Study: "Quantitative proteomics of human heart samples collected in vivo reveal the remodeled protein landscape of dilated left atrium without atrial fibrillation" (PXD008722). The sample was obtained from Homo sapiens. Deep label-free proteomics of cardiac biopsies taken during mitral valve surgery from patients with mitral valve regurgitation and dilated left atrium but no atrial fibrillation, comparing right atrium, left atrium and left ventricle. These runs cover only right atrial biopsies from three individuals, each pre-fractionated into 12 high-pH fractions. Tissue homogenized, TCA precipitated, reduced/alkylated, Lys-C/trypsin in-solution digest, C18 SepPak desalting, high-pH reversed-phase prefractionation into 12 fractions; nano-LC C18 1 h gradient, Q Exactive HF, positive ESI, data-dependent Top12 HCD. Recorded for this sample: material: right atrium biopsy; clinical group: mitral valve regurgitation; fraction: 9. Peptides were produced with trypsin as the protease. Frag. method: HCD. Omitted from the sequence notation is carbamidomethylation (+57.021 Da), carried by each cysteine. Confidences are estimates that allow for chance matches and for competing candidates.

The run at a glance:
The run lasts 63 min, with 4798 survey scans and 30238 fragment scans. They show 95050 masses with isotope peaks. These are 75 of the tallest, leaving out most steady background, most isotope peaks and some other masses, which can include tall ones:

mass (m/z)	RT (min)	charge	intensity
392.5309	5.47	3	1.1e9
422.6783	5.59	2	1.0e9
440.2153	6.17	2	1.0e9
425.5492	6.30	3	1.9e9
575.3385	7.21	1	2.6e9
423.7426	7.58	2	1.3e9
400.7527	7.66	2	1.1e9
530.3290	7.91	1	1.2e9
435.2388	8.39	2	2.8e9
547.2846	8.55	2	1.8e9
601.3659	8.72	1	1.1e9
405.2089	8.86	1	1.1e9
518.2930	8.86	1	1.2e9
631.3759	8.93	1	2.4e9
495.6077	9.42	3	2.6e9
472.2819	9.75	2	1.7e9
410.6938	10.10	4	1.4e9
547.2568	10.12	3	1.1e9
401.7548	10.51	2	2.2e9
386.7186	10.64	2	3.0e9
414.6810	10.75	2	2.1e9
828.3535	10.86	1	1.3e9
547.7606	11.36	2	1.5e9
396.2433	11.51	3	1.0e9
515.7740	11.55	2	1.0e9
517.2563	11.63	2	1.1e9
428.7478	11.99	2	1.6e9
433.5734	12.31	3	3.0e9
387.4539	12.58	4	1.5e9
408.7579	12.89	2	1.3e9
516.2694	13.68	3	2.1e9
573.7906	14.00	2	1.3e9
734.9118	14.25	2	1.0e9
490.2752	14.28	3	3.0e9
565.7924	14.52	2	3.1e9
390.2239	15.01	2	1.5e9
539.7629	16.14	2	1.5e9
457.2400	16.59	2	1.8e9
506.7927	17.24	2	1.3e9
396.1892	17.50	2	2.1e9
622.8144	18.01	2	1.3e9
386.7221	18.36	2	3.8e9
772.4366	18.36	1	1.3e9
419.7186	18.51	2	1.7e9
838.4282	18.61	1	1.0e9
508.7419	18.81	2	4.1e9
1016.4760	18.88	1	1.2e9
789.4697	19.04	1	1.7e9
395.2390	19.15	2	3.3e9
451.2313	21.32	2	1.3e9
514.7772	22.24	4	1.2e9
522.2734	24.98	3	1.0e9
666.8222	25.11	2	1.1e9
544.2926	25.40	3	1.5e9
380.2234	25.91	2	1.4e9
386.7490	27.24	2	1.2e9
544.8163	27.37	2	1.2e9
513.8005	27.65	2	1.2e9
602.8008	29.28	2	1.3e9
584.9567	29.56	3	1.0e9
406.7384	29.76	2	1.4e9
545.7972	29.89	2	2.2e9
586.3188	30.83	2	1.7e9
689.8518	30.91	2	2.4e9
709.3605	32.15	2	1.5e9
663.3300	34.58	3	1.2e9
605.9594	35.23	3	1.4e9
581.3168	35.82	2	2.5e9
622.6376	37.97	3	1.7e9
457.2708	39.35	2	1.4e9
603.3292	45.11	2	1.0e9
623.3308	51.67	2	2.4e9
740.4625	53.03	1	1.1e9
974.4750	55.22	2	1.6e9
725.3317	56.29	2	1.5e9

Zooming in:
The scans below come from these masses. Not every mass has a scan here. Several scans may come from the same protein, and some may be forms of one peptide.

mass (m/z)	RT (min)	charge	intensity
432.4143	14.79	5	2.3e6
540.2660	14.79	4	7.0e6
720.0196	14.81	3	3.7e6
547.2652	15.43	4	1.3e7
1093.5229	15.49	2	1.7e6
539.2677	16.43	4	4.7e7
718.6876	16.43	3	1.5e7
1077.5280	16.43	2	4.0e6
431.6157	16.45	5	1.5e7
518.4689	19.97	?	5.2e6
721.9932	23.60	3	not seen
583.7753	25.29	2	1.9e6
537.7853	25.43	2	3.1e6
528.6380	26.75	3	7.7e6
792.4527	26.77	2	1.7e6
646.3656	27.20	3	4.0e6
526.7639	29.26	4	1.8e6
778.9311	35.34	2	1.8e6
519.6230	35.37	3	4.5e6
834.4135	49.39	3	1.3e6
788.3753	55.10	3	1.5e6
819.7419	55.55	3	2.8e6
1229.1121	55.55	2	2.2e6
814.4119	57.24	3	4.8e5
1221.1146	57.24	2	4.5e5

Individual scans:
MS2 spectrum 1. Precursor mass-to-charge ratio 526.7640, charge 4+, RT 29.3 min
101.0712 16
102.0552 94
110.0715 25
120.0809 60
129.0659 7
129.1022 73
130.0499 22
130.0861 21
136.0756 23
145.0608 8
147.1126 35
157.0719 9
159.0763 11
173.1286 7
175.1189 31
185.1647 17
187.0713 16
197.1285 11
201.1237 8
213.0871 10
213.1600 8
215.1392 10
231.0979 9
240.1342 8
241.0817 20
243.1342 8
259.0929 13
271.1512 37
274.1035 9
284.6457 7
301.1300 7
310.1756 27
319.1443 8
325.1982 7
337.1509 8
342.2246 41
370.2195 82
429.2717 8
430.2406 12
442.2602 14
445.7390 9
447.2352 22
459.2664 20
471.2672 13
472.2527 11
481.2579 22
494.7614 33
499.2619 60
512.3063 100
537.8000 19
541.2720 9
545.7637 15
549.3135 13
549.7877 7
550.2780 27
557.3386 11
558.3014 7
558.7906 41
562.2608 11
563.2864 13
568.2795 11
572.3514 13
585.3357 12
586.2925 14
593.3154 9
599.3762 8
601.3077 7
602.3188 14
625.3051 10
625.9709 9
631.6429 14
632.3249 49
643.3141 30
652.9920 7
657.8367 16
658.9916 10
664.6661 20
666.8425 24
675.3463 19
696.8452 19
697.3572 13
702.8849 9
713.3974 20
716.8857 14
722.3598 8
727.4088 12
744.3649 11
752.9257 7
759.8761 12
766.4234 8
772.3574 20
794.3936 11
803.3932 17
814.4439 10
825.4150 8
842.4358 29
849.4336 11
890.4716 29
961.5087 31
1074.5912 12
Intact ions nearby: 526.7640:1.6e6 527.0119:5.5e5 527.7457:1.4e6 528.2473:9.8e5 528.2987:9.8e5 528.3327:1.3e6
Top hit: RNVESGEEELASKLDHYK
How sure: near certain
Other contenders: none close
Fragment annotation: 102.0552 is immonium E, 370.2195 is b3, 129.1022 is y1-H2O, 499.2619 is b4, 342.2246 is a3, 271.1512 is b2, 147.1126 is y1, 961.5087 is y8, 643.3141 is b6, 890.4716 is y7, 310.1756 is y2, 110.0715 is immonium H, 666.8425 is y11 2+, 136.0756 is immonium Y, 447.2352 is y3, 481.2579 is y8 2+, 130.0861 is y1-NH3, 772.3574 is b7, 675.3463 is y5, 537.8000 is y9 2+, 803.3932 is y14 2+, 657.8367 is y11-H2O 2+, 602.3188 is y10 2+, 586.2925 is b5, 471.2672 is a4, 1074.5912 is y9, 759.8761 is y13 2+, 568.2795 is b5-H2O, 744.3649 is a7, 562.2608 is y4, 472.2527 is y8-H2O 2+, 625.3051 is b6-H2O, 593.3154 is y10-H2O 2+, 445.7390 is y7 2+, 274.1035 is internal ESG, 722.3598 is y12-H2O 2+, 284.6457 is b5-H2O 2+, 558.3014 is a5

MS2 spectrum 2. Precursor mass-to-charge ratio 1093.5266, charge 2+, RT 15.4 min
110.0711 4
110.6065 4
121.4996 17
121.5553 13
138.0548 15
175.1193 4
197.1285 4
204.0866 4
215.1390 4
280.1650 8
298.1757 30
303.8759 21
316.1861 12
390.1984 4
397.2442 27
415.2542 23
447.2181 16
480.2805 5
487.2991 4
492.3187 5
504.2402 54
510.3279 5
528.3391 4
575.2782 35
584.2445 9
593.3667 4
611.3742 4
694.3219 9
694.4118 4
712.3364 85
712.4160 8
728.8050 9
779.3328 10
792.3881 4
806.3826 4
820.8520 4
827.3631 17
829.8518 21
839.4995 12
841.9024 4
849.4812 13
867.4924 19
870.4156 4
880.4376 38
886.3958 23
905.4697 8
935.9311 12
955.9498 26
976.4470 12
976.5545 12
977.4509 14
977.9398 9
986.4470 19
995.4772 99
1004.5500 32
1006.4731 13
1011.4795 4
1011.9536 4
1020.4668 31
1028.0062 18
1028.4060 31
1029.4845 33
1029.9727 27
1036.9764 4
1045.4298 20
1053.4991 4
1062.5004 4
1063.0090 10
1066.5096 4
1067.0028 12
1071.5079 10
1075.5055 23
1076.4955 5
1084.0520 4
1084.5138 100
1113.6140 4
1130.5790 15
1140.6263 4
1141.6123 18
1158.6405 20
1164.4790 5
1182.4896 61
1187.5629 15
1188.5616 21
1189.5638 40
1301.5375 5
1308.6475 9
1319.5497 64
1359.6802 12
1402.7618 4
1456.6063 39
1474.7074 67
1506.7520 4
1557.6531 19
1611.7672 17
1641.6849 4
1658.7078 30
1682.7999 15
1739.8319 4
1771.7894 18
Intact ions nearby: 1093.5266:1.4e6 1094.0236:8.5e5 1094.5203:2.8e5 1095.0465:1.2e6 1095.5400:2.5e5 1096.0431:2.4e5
Top hit: LTTVLTTHHHW(+31.99)DHAGGNEK
How sure: very likely
Other contenders: none close
Fragment annotation: 1084.5138 is prec-H2O 2+, 712.3364 is y7, 1474.7074 is b12, 1319.5497 is y11, 1182.4896 is y10, 504.2402 is y5, 1456.6063 is y12, 575.2782 is y6, 1004.5500 is b9, 1028.4060 is y9-NH3, 1020.4668 is b18 2+, 298.1757 is b3-H2O, 1658.7078 is y14, 397.2442 is b4-H2O, 955.9498 is b17 2+, 886.3958 is y15 2+, 415.2542 is b4, 829.8518 is y14 2+, 1045.4298 is y9, 867.4924 is b8, 986.4470 is y17 2+, 1557.6531 is y13, 1771.7894 is y15, 1141.6123 is b10, 1611.7672 is b13, 827.3631 is y8, 447.2181 is y4, 1682.7999 is b14, 977.4509 is y17-H2O 2+, 849.4812 is b8-H2O, 935.9311 is y16 2+, 1359.6802 is b11, 976.5545 is a9, 839.4995 is a8, 316.1861 is b3, 779.3328 is y13 2+, 694.3219 is y7-H2O, 977.9398 is y17-NH3 2+, 728.8050 is y12 2+, 712.4160 is b7-H2O, 1164.4790 is y10-H2O, 1301.5375 is y11-H2O, 510.3279 is b5-H2O, 611.3742 is b6-H2O, 841.9024 is b14 2+, 110.0711 is immonium H, 215.1390 is b2, 1036.9764 is y18 2+, 528.3391 is b5, 1113.6140 is a10, 1011.9536 is b18-NH3 2+, 870.4156 is b15 2+, 806.3826 is b13 2+, 820.8520 is y14-H2O 2+, 197.1285 is b2-H2O, 1641.6849 is y14-NH3, 390.1984 is y3, 1739.8319 is b15

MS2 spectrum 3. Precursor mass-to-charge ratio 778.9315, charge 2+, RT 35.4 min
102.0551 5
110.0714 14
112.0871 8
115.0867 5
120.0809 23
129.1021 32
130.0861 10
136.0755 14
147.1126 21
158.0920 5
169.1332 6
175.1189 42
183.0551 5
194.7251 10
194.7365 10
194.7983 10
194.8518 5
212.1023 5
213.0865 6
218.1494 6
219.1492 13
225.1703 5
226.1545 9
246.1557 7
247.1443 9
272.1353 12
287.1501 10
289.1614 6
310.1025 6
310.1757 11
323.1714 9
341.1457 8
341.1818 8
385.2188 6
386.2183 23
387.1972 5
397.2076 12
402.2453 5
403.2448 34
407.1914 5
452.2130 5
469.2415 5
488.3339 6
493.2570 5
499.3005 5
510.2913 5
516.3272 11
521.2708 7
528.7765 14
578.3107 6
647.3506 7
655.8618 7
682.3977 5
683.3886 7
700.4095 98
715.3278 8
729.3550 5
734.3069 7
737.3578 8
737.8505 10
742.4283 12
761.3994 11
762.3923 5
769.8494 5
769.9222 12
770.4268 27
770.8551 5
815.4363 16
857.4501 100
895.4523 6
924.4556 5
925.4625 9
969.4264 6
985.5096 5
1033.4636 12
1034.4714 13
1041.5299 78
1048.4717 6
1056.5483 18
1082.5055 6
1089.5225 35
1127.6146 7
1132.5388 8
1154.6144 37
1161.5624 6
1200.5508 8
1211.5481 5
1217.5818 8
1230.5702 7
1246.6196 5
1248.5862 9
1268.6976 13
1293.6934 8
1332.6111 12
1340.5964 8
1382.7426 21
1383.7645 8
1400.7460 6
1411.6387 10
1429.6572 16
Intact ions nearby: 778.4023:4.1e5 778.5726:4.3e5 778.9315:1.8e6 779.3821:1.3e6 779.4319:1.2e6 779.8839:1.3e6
Top hit: VFRLPEDQAVINR
How sure: near certain
Other contenders: none close
Fragment annotation: 857.4501 is b7, 700.4095 is y6, 1041.5299 is y9, 175.1189 is y1, 1154.6144 is y10, 403.2448 is b3, 386.2183 is b3-NH3, 120.0809 is immonium F, 1382.7426 is b12, 1056.5483 is b9, 815.4363 is y7, 528.7765 is b9 2+, 219.1492 is a2, 1268.6976 is b11, 272.1353 is y2-NH3, 769.9222 is prec-H2O 2+, 742.4283 is b6, 516.3272 is b4, 247.1443 is b2, 1293.6934 is y11-NH3, 112.0871 is immonium R-NH3, 683.3886 is y6-NH3, 655.8618 is y11 2+, 647.3506 is y11-NH3 2+, 521.2708 is y9 2+, 578.3107 is b10 2+, 488.3339 is a4, 385.2188 is y3-NH3, 289.1614 is y2, 158.0920 is y1-NH3, 493.2570 is b8 2+, 402.2453 is y3, 499.3005 is b4-NH3, 102.0551 is immonium E, 985.5096 is b8

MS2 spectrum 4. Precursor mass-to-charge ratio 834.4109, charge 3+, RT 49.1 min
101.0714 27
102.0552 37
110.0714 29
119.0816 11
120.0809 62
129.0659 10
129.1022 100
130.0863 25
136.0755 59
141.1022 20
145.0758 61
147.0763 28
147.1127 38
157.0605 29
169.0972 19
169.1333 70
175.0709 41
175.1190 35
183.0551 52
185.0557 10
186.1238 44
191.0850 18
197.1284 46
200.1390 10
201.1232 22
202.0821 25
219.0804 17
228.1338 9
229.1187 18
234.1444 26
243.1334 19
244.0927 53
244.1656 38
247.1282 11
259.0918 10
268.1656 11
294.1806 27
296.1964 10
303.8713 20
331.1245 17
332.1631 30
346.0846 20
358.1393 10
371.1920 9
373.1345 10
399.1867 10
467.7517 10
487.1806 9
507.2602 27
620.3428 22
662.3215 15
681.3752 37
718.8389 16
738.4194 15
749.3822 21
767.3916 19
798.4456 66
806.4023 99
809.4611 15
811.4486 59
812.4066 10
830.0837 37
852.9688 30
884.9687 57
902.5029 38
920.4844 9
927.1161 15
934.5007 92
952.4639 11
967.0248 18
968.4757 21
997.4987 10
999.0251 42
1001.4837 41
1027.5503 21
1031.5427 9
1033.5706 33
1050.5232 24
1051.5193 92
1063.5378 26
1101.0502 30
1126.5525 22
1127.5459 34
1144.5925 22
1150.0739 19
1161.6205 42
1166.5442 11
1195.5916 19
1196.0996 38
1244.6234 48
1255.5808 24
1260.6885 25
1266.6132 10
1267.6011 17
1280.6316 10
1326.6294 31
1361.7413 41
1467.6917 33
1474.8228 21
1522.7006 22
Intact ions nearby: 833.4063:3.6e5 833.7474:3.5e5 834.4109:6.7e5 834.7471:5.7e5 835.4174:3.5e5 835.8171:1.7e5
Top hit: SSSNEEVM(+15.99)FLTVQVKGPTQEFK
How sure: near certain
Other contenders: none close
Fragment annotation: 129.1022 is y1-H2O, 806.4023 is y7, 934.5007 is y8, 120.0809 is immonium F, 811.4486 is y14 2+, 884.9687 is y15 2+, 244.0927 is b3-H2O, 999.0251 is y17 2+, 1161.6205 is y10, 175.0709 is b2, 1361.7413 is y12, 147.1127 is y1, 102.0552 is immonium E, 681.3752 is y12 2+, 1033.5706 is y9, 852.9688 is y15-CH4SO 2+, 157.0605 is b2-H2O, 147.0763 is a2, 101.0714 is immonium Q, 294.1806 is y2, 507.2602 is internal VM(+15.99)FL, 1063.5378 is y18 2+, 130.0863 is y1-NH3, 1260.6885 is y11, 1144.5925 is y10-NH3, 1474.8228 is y13, 749.3822 is y6, 967.0248 is y17-CH4SO 2+, 331.1245 is internal SNE, 373.1345 is internal NEE, 358.1393 is b4-H2O, 467.7517 is y8 2+, 1031.5427 is y18-CH4SO 2+, 487.1806 is b5-H2O

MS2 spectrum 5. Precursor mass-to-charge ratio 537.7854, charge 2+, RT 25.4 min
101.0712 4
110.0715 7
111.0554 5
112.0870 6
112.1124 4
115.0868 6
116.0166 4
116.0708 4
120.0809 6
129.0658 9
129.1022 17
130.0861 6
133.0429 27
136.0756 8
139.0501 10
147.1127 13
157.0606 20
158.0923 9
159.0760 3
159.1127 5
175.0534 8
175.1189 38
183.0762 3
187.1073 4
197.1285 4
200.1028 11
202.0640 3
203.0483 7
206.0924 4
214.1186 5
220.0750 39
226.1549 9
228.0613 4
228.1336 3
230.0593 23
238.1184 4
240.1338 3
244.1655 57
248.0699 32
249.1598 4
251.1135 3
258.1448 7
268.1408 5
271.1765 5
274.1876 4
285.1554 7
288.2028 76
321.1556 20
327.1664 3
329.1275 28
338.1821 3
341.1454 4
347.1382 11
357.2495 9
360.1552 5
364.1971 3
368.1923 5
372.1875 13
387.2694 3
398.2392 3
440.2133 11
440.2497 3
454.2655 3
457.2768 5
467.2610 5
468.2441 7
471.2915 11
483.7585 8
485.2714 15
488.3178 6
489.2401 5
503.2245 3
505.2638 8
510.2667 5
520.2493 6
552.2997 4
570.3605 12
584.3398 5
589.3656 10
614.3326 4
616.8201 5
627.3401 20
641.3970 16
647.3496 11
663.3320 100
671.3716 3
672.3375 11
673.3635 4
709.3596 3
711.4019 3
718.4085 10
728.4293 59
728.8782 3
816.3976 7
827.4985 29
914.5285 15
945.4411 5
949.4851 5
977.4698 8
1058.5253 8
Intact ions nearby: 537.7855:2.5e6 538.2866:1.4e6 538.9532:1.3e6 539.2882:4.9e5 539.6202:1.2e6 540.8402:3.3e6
Top hit: CSVSAVNLPK
How sure: near certain
Other contenders: none close
Fragment annotation: 728.4293 is y7, 244.1655 is y2, 220.0750 is a2, 248.0699 is b2, 827.4985 is y8, 329.1275 is b3-H2O, 133.0429 is a1, 230.0593 is b2-H2O, 129.1022 is y1-H2O, 641.3970 is y6, 914.5285 is y9, 372.1875 is internal SAVN, 147.1127 is y1, 570.3605 is y5, 347.1382 is b3, 471.2915 is y4, 357.2495 is y3, 226.1549 is y2-H2O, 258.1448 is internal VSA, 285.1554 is internal AVN, 130.0861 is y1-NH3, 711.4019 is y7-NH3, 398.2392 is internal AVNL, 454.2655 is y4-NH3, 240.1338 is internal VSA-H2O

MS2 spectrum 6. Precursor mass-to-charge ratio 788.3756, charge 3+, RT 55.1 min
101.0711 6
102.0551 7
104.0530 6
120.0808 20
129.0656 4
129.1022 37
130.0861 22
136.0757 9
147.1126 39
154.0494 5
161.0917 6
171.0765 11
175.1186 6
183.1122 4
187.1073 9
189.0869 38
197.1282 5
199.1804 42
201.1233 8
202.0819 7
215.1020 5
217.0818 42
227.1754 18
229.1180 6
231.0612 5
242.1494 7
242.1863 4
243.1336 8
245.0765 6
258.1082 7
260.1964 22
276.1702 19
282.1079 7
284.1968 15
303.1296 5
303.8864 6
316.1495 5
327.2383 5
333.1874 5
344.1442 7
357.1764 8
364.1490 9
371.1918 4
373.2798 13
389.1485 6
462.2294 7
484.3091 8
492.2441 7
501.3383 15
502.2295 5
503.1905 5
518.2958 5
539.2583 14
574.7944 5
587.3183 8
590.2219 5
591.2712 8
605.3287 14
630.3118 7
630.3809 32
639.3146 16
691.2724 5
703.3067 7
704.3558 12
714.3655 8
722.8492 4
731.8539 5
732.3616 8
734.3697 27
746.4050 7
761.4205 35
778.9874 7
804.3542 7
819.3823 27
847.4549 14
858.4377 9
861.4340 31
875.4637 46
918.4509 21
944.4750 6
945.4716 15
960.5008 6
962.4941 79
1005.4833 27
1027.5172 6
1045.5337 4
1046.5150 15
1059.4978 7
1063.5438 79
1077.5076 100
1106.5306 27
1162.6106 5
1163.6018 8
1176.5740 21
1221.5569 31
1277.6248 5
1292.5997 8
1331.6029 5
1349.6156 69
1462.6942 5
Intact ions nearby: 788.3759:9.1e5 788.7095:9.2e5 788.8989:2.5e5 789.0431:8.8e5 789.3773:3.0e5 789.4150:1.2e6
Top hit: SEFKLEIDDLSSSM(+15.99)ESVSKSK at M+1
How sure: very likely
Other contenders: none close
Fragment annotation: 1077.5076 is b9, 217.0818 is b2, 147.1126 is y1, 189.0869 is a2, 129.1022 is y1-H2O, 734.3697 is b6, 130.0861 is y1-NH3, 120.0808 is immonium F, 639.3146 is b11 2+, 945.4716 is b8-H2O 13C, 847.4549 is b7, 539.2583 is b9 2+, 605.3287 is b5, 364.1490 is b3, 484.3091 is internal KLEI, 587.3183 is b5-H2O, 492.2441 is b4, 746.4050 is y7-H2O, 1059.4978 is b9-H2O, 630.3118 is b11-H2O 2+, 102.0551 is immonium E, 344.1442 is internal IDD, 104.0530 is immonium M, 944.4750 is b8-H2O, 1277.6248 is b11, 518.2958 is internal EFKL, 316.1495 is internal DLS

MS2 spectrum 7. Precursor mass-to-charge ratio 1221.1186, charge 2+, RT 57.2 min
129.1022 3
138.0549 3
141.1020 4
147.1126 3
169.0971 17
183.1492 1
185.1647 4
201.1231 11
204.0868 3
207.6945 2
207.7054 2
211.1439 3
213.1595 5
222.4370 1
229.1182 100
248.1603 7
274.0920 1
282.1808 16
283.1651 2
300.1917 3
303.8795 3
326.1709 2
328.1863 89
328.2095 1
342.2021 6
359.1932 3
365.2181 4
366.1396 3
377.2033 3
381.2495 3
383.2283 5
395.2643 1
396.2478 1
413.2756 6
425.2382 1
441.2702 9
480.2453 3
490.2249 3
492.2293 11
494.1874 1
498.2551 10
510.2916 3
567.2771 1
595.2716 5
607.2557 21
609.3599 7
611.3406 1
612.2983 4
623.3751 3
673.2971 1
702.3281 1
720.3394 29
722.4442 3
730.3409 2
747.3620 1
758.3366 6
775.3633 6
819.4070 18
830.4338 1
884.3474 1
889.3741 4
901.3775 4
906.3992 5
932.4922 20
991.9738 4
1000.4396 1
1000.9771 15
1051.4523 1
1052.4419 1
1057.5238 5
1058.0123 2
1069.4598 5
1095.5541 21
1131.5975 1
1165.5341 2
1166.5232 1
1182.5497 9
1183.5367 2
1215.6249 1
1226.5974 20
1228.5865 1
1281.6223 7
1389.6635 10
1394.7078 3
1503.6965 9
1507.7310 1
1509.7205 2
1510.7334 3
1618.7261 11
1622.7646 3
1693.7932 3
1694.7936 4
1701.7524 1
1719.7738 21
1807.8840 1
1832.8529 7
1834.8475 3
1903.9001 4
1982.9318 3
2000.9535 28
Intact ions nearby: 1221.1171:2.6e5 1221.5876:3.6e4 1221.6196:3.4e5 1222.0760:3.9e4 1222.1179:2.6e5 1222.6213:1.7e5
Top hit: VEVLPALTDNYMYLVIDDETK
How sure: very likely
Other contenders: none close
Fragment annotation: 229.1182 is b2, 328.1863 is b3, 720.3394 is y6, 2000.9535 is y17, 1719.7738 is y14, 1095.5541 is y9, 607.2557 is y5, 1226.5974 is y10, 932.4922 is y8, 819.4070 is y7, 169.0971 is internal PA, 282.1808 is internal LPA, 1000.9771 is y17 2+, 1618.7261 is y13, 201.1231 is a2, 492.2293 is y4, 1389.6635 is y11, 498.2551 is internal PALTD, 1503.6965 is y12, 441.2702 is b4, 248.1603 is y2, 609.3599 is b6, 1832.8529 is y15, 413.2756 is a4, 342.2021 is internal EVL, 1057.5238 is y18 2+, 383.2283 is internal PALT, 213.1595 is internal VL, 141.1020 is internal PA-CO, 991.9738 is y17-H2O 2+, 612.2983 is internal PALTDN, 185.1647 is internal VL-CO, 1903.9001 is y16, 359.1932 is y3-H2O, 129.1022 is y1-H2O, 381.2495 is internal VLPA, 147.1126 is y1, 300.1917 is a3, 722.4442 is b7, 1982.9318 is y17-H2O, 1510.7334 is b13 13C, 377.2033 is y3, 211.1439 is internal LP, 1509.7205 is b13, 702.3281 is y6-H2O, 395.2643 is internal LPAL, 1701.7524 is y14-H2O, 183.1492 is internal LP-CO, 1215.6249 is b11, 494.1874 is internal TDNY

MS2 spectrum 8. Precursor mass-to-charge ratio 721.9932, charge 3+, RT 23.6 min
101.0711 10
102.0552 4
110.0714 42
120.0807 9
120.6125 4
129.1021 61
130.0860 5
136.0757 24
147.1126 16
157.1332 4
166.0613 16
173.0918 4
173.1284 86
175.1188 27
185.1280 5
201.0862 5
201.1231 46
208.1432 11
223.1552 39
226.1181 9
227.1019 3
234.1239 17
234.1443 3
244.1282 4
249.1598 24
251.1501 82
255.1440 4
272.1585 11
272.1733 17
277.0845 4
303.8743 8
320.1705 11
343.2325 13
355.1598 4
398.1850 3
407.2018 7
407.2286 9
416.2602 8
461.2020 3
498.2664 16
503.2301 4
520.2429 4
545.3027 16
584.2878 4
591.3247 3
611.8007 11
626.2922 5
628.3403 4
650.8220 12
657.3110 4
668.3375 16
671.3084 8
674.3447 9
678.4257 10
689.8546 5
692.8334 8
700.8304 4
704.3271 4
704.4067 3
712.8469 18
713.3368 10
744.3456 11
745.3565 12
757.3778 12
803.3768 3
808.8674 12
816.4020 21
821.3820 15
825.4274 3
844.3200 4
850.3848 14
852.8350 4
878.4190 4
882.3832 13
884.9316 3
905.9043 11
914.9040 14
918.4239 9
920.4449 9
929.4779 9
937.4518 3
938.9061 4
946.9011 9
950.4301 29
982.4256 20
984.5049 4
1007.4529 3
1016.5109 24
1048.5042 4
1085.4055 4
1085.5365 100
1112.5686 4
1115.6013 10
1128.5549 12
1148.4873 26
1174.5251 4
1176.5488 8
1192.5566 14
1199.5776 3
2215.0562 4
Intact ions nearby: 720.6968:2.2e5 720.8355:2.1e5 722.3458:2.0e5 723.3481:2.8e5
Top hit: SLAEM(+15.99)ESSHQQVM(+15.99)EELQR
How sure: near certain
Other contenders: none close
Fragment annotation: 173.1284 is a2, 201.1231 is b2, 110.0714 is immonium H, 950.4301 is y16-CH4SO 2+, 175.1188 is y1, 982.4256 is y16 2+, 545.3027 is y4, 821.3820 is y6, 850.3848 is y14-CH4SO 2+, 914.9040 is y15-CH4SO 2+, 882.3832 is y14 2+, 808.8674 is y13 2+, 757.3778 is y6-CH4SO, 744.3456 is y12 2+, 272.1585 is b3, 101.0711 is immonium Q, 674.3447 is y5, 920.4449 is y7, 946.9011 is y15 2+, 416.2602 is y3, 102.0552 is immonium E, 503.2301 is internal QQVM(+15.99), 700.8304 is y11 2+, 657.3110 is y10 2+, 1112.5686 is y9-CH4SO, 984.5049 is y8-CH4SO, 1048.5042 is y8, 461.2020 is internal LAEM(+15.99), 803.3768 is y6-H2O

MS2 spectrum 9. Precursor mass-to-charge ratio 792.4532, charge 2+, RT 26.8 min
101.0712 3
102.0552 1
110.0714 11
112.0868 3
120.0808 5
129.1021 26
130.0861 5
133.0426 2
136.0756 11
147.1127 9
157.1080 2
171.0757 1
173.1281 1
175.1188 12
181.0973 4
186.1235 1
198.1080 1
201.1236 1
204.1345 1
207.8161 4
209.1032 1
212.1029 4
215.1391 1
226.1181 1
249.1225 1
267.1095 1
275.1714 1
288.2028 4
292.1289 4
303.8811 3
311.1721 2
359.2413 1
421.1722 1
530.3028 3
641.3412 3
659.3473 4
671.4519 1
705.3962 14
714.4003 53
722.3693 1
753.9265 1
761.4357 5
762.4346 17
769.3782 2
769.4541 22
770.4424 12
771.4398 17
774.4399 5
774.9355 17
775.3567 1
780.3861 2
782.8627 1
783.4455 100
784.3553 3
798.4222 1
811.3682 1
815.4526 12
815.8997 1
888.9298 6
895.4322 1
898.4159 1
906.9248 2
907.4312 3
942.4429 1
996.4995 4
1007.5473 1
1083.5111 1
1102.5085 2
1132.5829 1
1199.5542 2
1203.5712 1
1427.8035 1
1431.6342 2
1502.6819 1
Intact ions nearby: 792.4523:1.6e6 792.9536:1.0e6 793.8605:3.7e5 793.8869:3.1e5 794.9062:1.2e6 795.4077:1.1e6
Top hit: RLTGLLDREVQAGR
How sure: very likely
Other contenders: none close
Fragment annotation: 783.4455 is prec-H2O 2+, 714.4003 is y13 2+, 769.4541 is b7, 705.3962 is b13 2+, 815.4526 is y7, 175.1188 is y1, 659.3473 is y6, 641.3412 is y6-H2O, 530.3028 is y5, 101.0712 is immonium Q, 112.0868 is immonium R-NH3, 157.1080 is y1-H2O, 1427.8035 is y13, 102.0552 is immonium E, 798.4222 is y7-NH3, 215.1391 is internal LT
Another precursor seems to contribute: YQEAAPNVANNTGPHAASCFGAK, charge 3, m/z 792.37; its peaks: 147.1127 is y1, 275.1714 is y3, 292.1289 is b2, 421.1722 is b3, 1102.5085 is y11, 1431.6342 is y14, 1502.6819 is y15

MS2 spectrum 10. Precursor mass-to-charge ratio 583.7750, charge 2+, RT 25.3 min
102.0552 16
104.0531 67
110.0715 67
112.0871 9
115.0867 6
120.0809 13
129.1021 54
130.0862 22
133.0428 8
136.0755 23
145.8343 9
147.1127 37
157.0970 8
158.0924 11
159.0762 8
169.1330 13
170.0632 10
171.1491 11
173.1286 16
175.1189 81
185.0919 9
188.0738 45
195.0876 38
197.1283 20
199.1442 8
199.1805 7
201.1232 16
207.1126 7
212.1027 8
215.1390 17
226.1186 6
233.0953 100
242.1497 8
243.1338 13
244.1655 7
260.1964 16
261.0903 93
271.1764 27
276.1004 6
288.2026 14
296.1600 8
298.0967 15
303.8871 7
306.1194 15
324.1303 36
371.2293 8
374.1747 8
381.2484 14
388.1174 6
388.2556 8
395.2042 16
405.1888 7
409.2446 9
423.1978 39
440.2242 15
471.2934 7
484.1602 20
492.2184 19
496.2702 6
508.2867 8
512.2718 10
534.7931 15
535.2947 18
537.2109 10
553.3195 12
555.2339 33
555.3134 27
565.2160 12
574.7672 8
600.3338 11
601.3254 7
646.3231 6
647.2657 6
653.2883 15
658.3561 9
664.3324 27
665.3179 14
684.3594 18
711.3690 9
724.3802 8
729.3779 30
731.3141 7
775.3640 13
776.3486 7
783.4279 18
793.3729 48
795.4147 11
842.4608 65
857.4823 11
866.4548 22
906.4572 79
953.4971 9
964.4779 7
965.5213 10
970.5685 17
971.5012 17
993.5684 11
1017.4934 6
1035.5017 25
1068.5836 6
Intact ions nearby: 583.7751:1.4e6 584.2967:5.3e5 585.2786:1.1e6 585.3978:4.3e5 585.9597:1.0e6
Top hit: MELQ(+0.98)EM(+15.99)QLK
How sure: toss-up
Other contenders: MEIQ(+0.98)EM(+15.99)QLK (toss-up)
Mass alone cannot separate the I and L versions.
Fragment annotation for the leading candidate: 233.0953 is a2, 261.0903 is b2, 906.4572 is y7, 104.0531 is immonium M, 842.4608 is y7-CH4SO, 129.1021 is y1-H2O, 793.3729 is y6, 147.1127 is y1, 729.3779 is y6-CH4SO, 664.3324 is y5, 1035.5017 is y8, 130.0862 is y1-NH3, 535.2947 is y4, 971.5012 is y8-CH4SO, 102.0552 is immonium E, 260.1964 is y2, 775.3640 is y6-H2O, 600.3338 is y5-CH4SO, 374.1747 is b3, 388.2556 is y3, 371.2293 is y3-NH3, 574.7672 is prec-H2O 2+, 471.2934 is y4-CH4SO, 776.3486 is y6-NH3, 646.3231 is y5-H2O, 1017.4934 is y8-H2O

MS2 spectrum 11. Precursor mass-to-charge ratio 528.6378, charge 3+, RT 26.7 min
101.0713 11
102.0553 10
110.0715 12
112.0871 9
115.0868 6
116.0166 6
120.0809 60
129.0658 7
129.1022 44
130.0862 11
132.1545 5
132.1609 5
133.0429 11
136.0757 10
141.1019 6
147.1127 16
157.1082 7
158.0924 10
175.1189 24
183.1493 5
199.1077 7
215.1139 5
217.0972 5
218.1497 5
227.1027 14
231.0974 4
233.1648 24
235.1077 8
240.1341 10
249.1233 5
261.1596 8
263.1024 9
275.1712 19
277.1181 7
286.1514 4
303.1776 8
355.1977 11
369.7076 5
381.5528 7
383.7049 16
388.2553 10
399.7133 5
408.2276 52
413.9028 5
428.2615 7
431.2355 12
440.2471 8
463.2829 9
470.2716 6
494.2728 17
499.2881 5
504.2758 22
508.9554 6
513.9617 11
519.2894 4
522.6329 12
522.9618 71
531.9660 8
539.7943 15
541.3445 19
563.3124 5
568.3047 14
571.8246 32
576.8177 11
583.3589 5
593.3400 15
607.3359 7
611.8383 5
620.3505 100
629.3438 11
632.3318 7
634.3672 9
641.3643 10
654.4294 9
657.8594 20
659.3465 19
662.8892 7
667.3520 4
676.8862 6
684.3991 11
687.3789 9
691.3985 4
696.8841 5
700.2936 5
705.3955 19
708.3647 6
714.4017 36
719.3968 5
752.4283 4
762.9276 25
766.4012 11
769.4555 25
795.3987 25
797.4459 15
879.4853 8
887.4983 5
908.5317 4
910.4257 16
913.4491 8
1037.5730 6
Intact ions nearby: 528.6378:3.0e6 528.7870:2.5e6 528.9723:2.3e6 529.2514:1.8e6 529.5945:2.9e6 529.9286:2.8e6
Same neutral mass as scan 9, in a different charge state and at about the same time. Recurring here: scan 9's b7, b13 2+, y1, y6 and y13 2+.
Top hit: RLTGLLDREVQAGR
How sure: near certain
Other contenders: none close
Fragment annotation: 522.9618 is prec-NH3 3+, 408.2276 is y7 2+, 714.4017 is y13 2+, 769.4555 is b7, 175.1189 is y1, 657.8594 is y12 2+, 705.3955 is b13 2+, 659.3465 is y6, 541.3445 is b5, 522.6329 is prec-H2O 3+, 431.2355 is y4, 101.0713 is immonium Q, 158.0924 is y1-NH3, 641.3643 is b11 2+, 102.0553 is immonium E, 654.4294 is b6, 112.0871 is immonium R-NH3, 463.2829 is b8 2+, 913.4491 is y8-NH3, 303.1776 is y3, 607.3359 is y11 2+, 428.2615 is b4, 157.1082 is y1-H2O, 676.8862 is b12 2+, 1037.5730 is b9-NH3, 696.8841 is b13-NH3 2+, 215.1139 is y2-NH3, 399.7133 is y7-NH3 2+, 908.5317 is b8-NH3, 519.2894 is b9-NH3 2+, 752.4283 is b7-NH3, 286.1514 is y3-NH3

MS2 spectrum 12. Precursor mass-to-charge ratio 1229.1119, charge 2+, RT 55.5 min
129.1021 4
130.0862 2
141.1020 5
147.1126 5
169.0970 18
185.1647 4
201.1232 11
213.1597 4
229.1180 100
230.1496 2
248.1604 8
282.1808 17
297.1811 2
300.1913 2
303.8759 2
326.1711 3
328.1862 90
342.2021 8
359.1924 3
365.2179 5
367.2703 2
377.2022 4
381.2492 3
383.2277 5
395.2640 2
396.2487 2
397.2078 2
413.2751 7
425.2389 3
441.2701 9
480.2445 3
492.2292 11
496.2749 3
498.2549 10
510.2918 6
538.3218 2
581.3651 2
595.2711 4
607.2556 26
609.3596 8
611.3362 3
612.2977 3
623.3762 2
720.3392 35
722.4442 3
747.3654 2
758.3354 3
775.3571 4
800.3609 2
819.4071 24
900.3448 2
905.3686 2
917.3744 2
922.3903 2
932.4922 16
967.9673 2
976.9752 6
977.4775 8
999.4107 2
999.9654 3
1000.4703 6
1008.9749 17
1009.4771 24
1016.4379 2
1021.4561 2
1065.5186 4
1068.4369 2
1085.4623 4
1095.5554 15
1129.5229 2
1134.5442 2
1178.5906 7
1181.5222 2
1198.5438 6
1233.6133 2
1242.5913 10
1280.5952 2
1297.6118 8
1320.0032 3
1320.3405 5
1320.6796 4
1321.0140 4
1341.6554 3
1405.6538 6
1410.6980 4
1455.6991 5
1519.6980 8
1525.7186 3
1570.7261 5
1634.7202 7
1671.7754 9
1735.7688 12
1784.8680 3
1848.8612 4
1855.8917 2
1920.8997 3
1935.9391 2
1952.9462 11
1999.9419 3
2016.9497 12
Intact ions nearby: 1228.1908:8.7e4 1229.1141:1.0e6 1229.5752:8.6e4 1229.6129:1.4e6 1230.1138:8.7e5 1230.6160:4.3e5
Compared with scan 7, this peptide measures about 15.99 Da heavier. Shared peaks include scan 7's y2, y3, y4, y5, y6, y7, y8 and y9. Moved by the same mass: scan 7's b13 to 1525.7186, y10 to 1242.5913, y11 to 1405.6538, y12 to 1519.6980, y13 to 1634.7202.
Top hit: VEVLPALTDNYM(+15.99)YLVIDDETK
How sure: near certain
Other contenders: none close
Fragment annotation: 229.1180 is b2, 328.1862 is b3, 720.3392 is y6, 607.2556 is y5, 1009.4771 is y17 2+ 13C, 819.4071 is y7, 169.0970 is internal PA, 1008.9749 is y17 2+, 282.1808 is internal LPA, 932.4922 is y8, 1095.5554 is y9, 1735.7688 is y14, 2016.9497 is y17, 492.2292 is y4, 201.1232 is a2, 1952.9462 is y17-CH4SO, 498.2549 is internal PALTD, 1242.5913 is y10, 441.2701 is b4, 1671.7754 is y14-CH4SO, 609.3596 is b6, 977.4775 is y17-CH4SO 2+ 13C, 1519.6980 is y12, 342.2021 is internal EVL, 248.1604 is y2, 413.2751 is a4, 1178.5906 is y10-CH4SO, 1634.7202 is y13, 1000.4703 is y17-NH3 2+, 1405.6538 is y11, 976.9752 is y17-CH4SO 2+, 1570.7261 is y13-CH4SO, 141.1020 is internal PA-CO, 1455.6991 is y12-CH4SO, 383.2277 is internal PALT, 147.1126 is y1, 1848.8612 is y15, 129.1021 is y1-H2O, 185.1647 is internal VL-CO, 1065.5186 is y18 2+, 213.1597 is internal VL, 377.2022 is y3, 381.2492 is internal VLPA, 1341.6554 is y11-CH4SO, 359.1924 is y3-H2O, 1784.8680 is y15-CH4SO, 999.9654 is y17-H2O 2+, 722.4442 is b7, 1525.7186 is b13, 612.2977 is internal PALTDN, 300.1913 is a3, 395.2640 is internal LPAL, 581.3651 is a6, 1855.8917 is y16-CH4SO, 130.0862 is y1-NH3, 230.1496 is y2-H2O, 538.3218 is b5

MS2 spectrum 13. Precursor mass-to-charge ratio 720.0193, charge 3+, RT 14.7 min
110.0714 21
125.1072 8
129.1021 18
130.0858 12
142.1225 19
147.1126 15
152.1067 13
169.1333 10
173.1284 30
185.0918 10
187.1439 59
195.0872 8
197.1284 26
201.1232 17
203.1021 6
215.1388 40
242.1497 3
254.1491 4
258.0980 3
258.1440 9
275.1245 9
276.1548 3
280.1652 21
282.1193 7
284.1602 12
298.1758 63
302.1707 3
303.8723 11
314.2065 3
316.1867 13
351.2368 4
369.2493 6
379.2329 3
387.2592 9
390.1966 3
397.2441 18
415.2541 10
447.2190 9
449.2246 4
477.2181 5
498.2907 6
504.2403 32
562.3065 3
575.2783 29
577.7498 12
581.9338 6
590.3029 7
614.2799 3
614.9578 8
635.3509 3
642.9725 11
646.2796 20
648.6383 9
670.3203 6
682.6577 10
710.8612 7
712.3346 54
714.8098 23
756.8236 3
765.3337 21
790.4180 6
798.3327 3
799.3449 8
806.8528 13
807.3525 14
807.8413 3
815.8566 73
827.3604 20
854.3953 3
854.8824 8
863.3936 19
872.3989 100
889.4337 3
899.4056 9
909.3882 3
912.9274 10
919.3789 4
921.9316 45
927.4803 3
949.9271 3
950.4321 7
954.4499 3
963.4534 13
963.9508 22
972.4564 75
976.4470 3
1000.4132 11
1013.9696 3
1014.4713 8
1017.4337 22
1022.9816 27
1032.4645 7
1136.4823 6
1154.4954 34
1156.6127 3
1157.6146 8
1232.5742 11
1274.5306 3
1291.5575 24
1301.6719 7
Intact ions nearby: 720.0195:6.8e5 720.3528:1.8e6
Compared with scan 2, the neutral mass is about 28.00 Da lighter. Shared peaks include scan 2's b3, b4, y3, y4, y5, y6, y7 and y8. Moved by the same mass, divided by the ion's charge: that scan's y9 to 1017.4337, y10 to 1154.4954, y11 to 1291.5575, y12 2+ to 714.8098, y13 2+ to 765.3337.
Top hit: LTTVLTTHHHW(+3.99)DHAGGNEK
How sure: very likely
Other contenders: none close
Fragment annotation: 872.3989 is y15 2+, 972.4564 is y17 2+, 815.8566 is y14 2+, 298.1758 is b3-H2O, 187.1439 is a2, 712.3346 is y7, 921.9316 is y16 2+, 215.1388 is b2, 1154.4954 is y10, 504.2403 is y5, 173.1284 is internal TV-CO, 575.2783 is y6, 1022.9816 is y18 2+, 197.1284 is b2-H2O, 1291.5575 is y11, 714.8098 is y12 2+, 1017.4337 is y9, 963.9508 is y17-NH3 2+, 110.0714 is immonium H, 765.3337 is y13 2+, 827.3604 is y8, 646.2796 is y11 2+, 863.3936 is y15-H2O 2+, 397.2441 is b4-H2O, 129.1021 is y1-H2O, 201.1232 is internal TV, 147.1126 is y1, 807.3525 is y14-H2O 2+ 13C, 806.8528 is y14-H2O 2+, 963.4534 is y17-H2O 2+, 316.1867 is b3, 130.0858 is y1-NH3, 284.1602 is internal TTV-H2O, 577.7498 is y10 2+, 1000.4132 is y9-NH3, 185.0918 is internal TT-H2O, 415.2541 is b4, 912.9274 is y16-H2O 2+, 648.6383 is y17 3+, 387.2592 is a4, 258.1440 is y2-H2O, 447.2190 is y4, 275.1245 is internal HH, 1014.4713 is y18-NH3 2+, 614.9578 is y16 3+, 1136.4823 is y10-H2O, 203.1021 is internal TT, 477.2181 is internal TTHH, 1013.9696 is y18-H2O 2+, 302.1707 is internal TTV, 314.2065 is internal TVL, 756.8236 is y13-NH3 2+, 390.1966 is y3, 562.3065 is b10-H2O 2+, 1274.5306 is y11-NH3, 276.1548 is y2

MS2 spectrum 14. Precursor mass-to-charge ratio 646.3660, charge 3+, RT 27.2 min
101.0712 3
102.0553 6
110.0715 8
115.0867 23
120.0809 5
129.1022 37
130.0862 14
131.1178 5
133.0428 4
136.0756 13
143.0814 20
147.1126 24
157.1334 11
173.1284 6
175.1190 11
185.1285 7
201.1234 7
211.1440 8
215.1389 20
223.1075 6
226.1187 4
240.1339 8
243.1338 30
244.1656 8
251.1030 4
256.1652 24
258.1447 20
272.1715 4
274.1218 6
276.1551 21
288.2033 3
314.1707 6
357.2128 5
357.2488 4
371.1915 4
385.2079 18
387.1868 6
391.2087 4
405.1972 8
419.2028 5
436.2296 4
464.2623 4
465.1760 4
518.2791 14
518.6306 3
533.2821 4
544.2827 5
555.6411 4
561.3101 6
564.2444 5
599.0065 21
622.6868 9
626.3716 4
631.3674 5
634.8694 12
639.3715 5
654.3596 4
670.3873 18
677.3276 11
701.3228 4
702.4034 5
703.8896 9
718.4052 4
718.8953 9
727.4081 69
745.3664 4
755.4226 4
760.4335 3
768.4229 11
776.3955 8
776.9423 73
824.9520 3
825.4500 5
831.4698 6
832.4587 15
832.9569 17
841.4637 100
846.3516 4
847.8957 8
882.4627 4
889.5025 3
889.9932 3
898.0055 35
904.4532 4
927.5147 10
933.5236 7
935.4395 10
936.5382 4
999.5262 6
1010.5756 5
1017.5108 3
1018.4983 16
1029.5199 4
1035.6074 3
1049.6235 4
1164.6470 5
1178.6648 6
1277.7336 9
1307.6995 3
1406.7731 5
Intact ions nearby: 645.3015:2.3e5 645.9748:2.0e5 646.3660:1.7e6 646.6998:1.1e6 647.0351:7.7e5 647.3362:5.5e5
Top hit: AAIEVNAGRKPQAILEEK
How sure: near certain
Other contenders: none close
Fragment annotation: 841.4637 is y15 2+, 776.9423 is y14 2+, 727.4081 is y13 2+, 129.1022 is y1-H2O, 898.0055 is y16 2+, 243.1338 is internal IE, 256.1652 is b3, 147.1126 is y1, 115.0867 is a2, 599.0065 is y16 3+, 276.1551 is y2, 258.1447 is y2-H2O, 143.0814 is b2, 215.1389 is internal IE-CO, 385.2079 is b4, 670.3873 is y12 2+, 832.9569 is y15-NH3 2+, 832.4587 is y15-H2O 2+, 130.0862 is y1-NH3, 518.2791 is y4, 634.8694 is y11 2+, 157.1334 is internal AI-CO, 768.4229 is y14-NH3 2+, 927.5147 is y8, 718.8953 is y13-NH3 2+, 622.6868 is y17 3+, 405.1972 is y3, 185.1285 is internal AI, 933.5236 is y17 2+, 387.1868 is y3-H2O, 102.0553 is immonium E, 561.3101 is y15 3+, 314.1707 is internal AIE, 831.4698 is b16 2+, 357.2128 is a4, 1010.5756 is b10, 702.4034 is y6, 631.3674 is y5, 226.1187 is internal PQ, 464.2623 is y8 2+, 718.4052 is y13-H2O 2+, 101.0712 is immonium Q

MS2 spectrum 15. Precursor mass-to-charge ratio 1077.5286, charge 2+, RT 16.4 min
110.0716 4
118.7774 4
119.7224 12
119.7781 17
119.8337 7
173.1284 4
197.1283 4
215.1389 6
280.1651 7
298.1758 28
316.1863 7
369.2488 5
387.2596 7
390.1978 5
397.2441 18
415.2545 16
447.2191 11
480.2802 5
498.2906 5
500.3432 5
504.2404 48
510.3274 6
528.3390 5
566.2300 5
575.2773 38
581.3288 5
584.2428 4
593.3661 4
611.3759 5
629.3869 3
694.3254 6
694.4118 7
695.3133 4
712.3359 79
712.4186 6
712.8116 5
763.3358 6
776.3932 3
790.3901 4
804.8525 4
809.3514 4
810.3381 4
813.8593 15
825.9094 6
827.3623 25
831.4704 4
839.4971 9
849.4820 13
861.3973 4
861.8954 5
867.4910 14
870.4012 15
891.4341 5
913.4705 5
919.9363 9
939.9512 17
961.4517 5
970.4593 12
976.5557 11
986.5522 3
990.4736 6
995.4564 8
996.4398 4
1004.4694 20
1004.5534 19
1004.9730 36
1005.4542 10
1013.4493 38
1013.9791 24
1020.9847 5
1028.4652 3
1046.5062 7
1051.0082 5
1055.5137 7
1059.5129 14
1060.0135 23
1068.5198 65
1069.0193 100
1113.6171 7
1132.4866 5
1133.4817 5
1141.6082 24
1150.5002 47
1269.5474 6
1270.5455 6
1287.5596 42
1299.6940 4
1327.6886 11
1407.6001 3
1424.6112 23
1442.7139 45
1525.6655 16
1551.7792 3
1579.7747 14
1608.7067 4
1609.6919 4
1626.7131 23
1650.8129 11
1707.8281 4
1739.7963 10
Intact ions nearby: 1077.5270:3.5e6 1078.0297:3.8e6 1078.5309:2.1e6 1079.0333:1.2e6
Relative to scan 13, the neutral mass is about 3.99 Da lighter. The peaks in common include scan 13's b3, b4, y3, y4, y5, y6, y7 and y8. Moved by the same mass, divided by the ion's charge: that scan's y9 to 1013.4493, y10 to 1150.5002, y11 to 1287.5596, y12 2+ to 712.8116, y13 2+ to 763.3358.
Top hit: LTTVLTTHHHWDHAGGNEK
How sure: near certain
Other contenders: none close
Fragment annotation: 1069.0193 is prec-NH3 2+, 712.3359 is y7, 1068.5198 is prec-H2O 2+, 504.2404 is y5, 1150.5002 is y10, 1442.7139 is b12, 1287.5596 is y11, 1013.4493 is y9, 575.2773 is y6, 1004.9730 is b18 2+ 13C, 298.1758 is b3-H2O, 827.3623 is y8, 1141.6082 is b10, 1424.6112 is y12, 1626.7131 is y14, 1004.4694 is b18 2+, 1004.5534 is b9, 397.2441 is b4-H2O, 939.9512 is b17 2+, 1525.6655 is y13, 415.2545 is b4, 813.8593 is y14 2+, 870.4012 is y15 2+, 1579.7747 is b13, 867.4910 is b8, 849.4820 is b8-H2O, 970.4593 is y17 2+, 1327.6886 is b11, 447.2191 is y4, 1650.8129 is b14, 976.5557 is a9, 1739.7963 is y15, 839.4971 is a8, 919.9363 is y16 2+, 316.1863 is b3, 387.2596 is a4, 1113.6171 is a10, 763.3358 is y13 2+, 694.3254 is y7-H2O, 1270.5455 is y11-H2O 13C, 712.4186 is b7-H2O, 1269.5474 is y11-H2O, 215.1389 is b2, 825.9094 is b14 2+, 510.3274 is b5-H2O, 1133.4817 is y10-NH3, 1020.9847 is y18 2+, 712.8116 is y12 2+, 390.1978 is y3, 528.3390 is b5, 1132.4866 is y10-H2O, 611.3759 is b6-H2O, 500.3432 is a5, 861.8954 is y15-NH3 2+, 961.4517 is y17-H2O 2+, 695.3133 is y7-NH3, 1609.6919 is y14-NH3, 197.1283 is b2-H2O, 790.3901 is b13 2+, 1299.6940 is a11, 810.3381 is y8-NH3, 1608.7067 is y14-H2O, 804.8525 is y14-H2O 2+, 1707.8281 is b15, 861.3973 is y15-H2O 2+, 809.3514 is y8-H2O, 110.0716 is immonium H, 1551.7792 is a13, 629.3869 is b6, 1407.6001 is y12-NH3

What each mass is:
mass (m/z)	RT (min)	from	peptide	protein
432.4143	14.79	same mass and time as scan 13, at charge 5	LTTVLTTHHHW(+3.99)DHAGGNEK	HAGH
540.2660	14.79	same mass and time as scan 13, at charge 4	LTTVLTTHHHW(+3.99)DHAGGNEK	HAGH
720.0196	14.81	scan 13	LTTVLTTHHHW(+3.99)DHAGGNEK	HAGH
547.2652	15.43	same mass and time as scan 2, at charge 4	LTTVLTTHHHW(+31.99)DHAGGNEK	HAGH
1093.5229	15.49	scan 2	LTTVLTTHHHW(+31.99)DHAGGNEK	HAGH
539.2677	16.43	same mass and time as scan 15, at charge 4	LTTVLTTHHHWDHAGGNEK	HAGH
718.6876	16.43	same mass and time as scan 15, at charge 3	LTTVLTTHHHWDHAGGNEK	HAGH
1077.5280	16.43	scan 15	LTTVLTTHHHWDHAGGNEK	HAGH
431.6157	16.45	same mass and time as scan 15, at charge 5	LTTVLTTHHHWDHAGGNEK	HAGH
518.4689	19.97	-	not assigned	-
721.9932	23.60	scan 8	SLAEM(+15.99)ESSHQQVM(+15.99)EELQR	TRIOBP
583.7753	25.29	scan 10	MELQ(+0.98)EM(+15.99)QLK (I or L uncertain)	TPM2 (or a close relative)
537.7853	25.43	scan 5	CSVSAVNLPK	MAP7D1
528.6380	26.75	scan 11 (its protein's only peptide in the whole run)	RLTGLLDREVQAGR	ALPK3 (rests on one peptide)
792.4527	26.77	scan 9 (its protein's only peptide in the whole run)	RLTGLLDREVQAGR	ALPK3 (rests on one peptide)
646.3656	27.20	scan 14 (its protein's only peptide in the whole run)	AAIEVNAGRKPQAILEEK	AFAP1 (rests on one peptide)
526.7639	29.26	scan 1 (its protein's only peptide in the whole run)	RNVESGEEELASKLDHYK	PGAM5 (rests on one peptide)
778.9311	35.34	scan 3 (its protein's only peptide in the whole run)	VFRLPEDQAVINR	DHODH (rests on one peptide)
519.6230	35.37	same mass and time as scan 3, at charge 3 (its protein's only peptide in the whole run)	VFRLPEDQAVINR	DHODH (rests on one peptide)
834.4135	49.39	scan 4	SSSNEEVM(+15.99)FLTVQVKGPTQEFK	A2M
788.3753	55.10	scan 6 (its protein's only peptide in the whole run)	SEFKLEIDDLSSSM(+15.99)ESVSKSK at M+1	MYH3 (rests on one peptide)
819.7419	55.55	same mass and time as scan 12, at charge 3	VEVLPALTDNYM(+15.99)YLVIDDETK	HAGH
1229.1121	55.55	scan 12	VEVLPALTDNYM(+15.99)YLVIDDETK	HAGH
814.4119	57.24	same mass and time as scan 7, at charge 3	VEVLPALTDNYMYLVIDDETK	HAGH
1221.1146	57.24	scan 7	VEVLPALTDNYMYLVIDDETK	HAGH

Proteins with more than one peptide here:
- Scans 2, 7, 12, 13 and 15: 2 peptides of Hydroxyacylglutathione hydrolase, mitochondrial (HAGH, Q16775). These scans cover residues 51-71 and 95-113 of its 308 residues.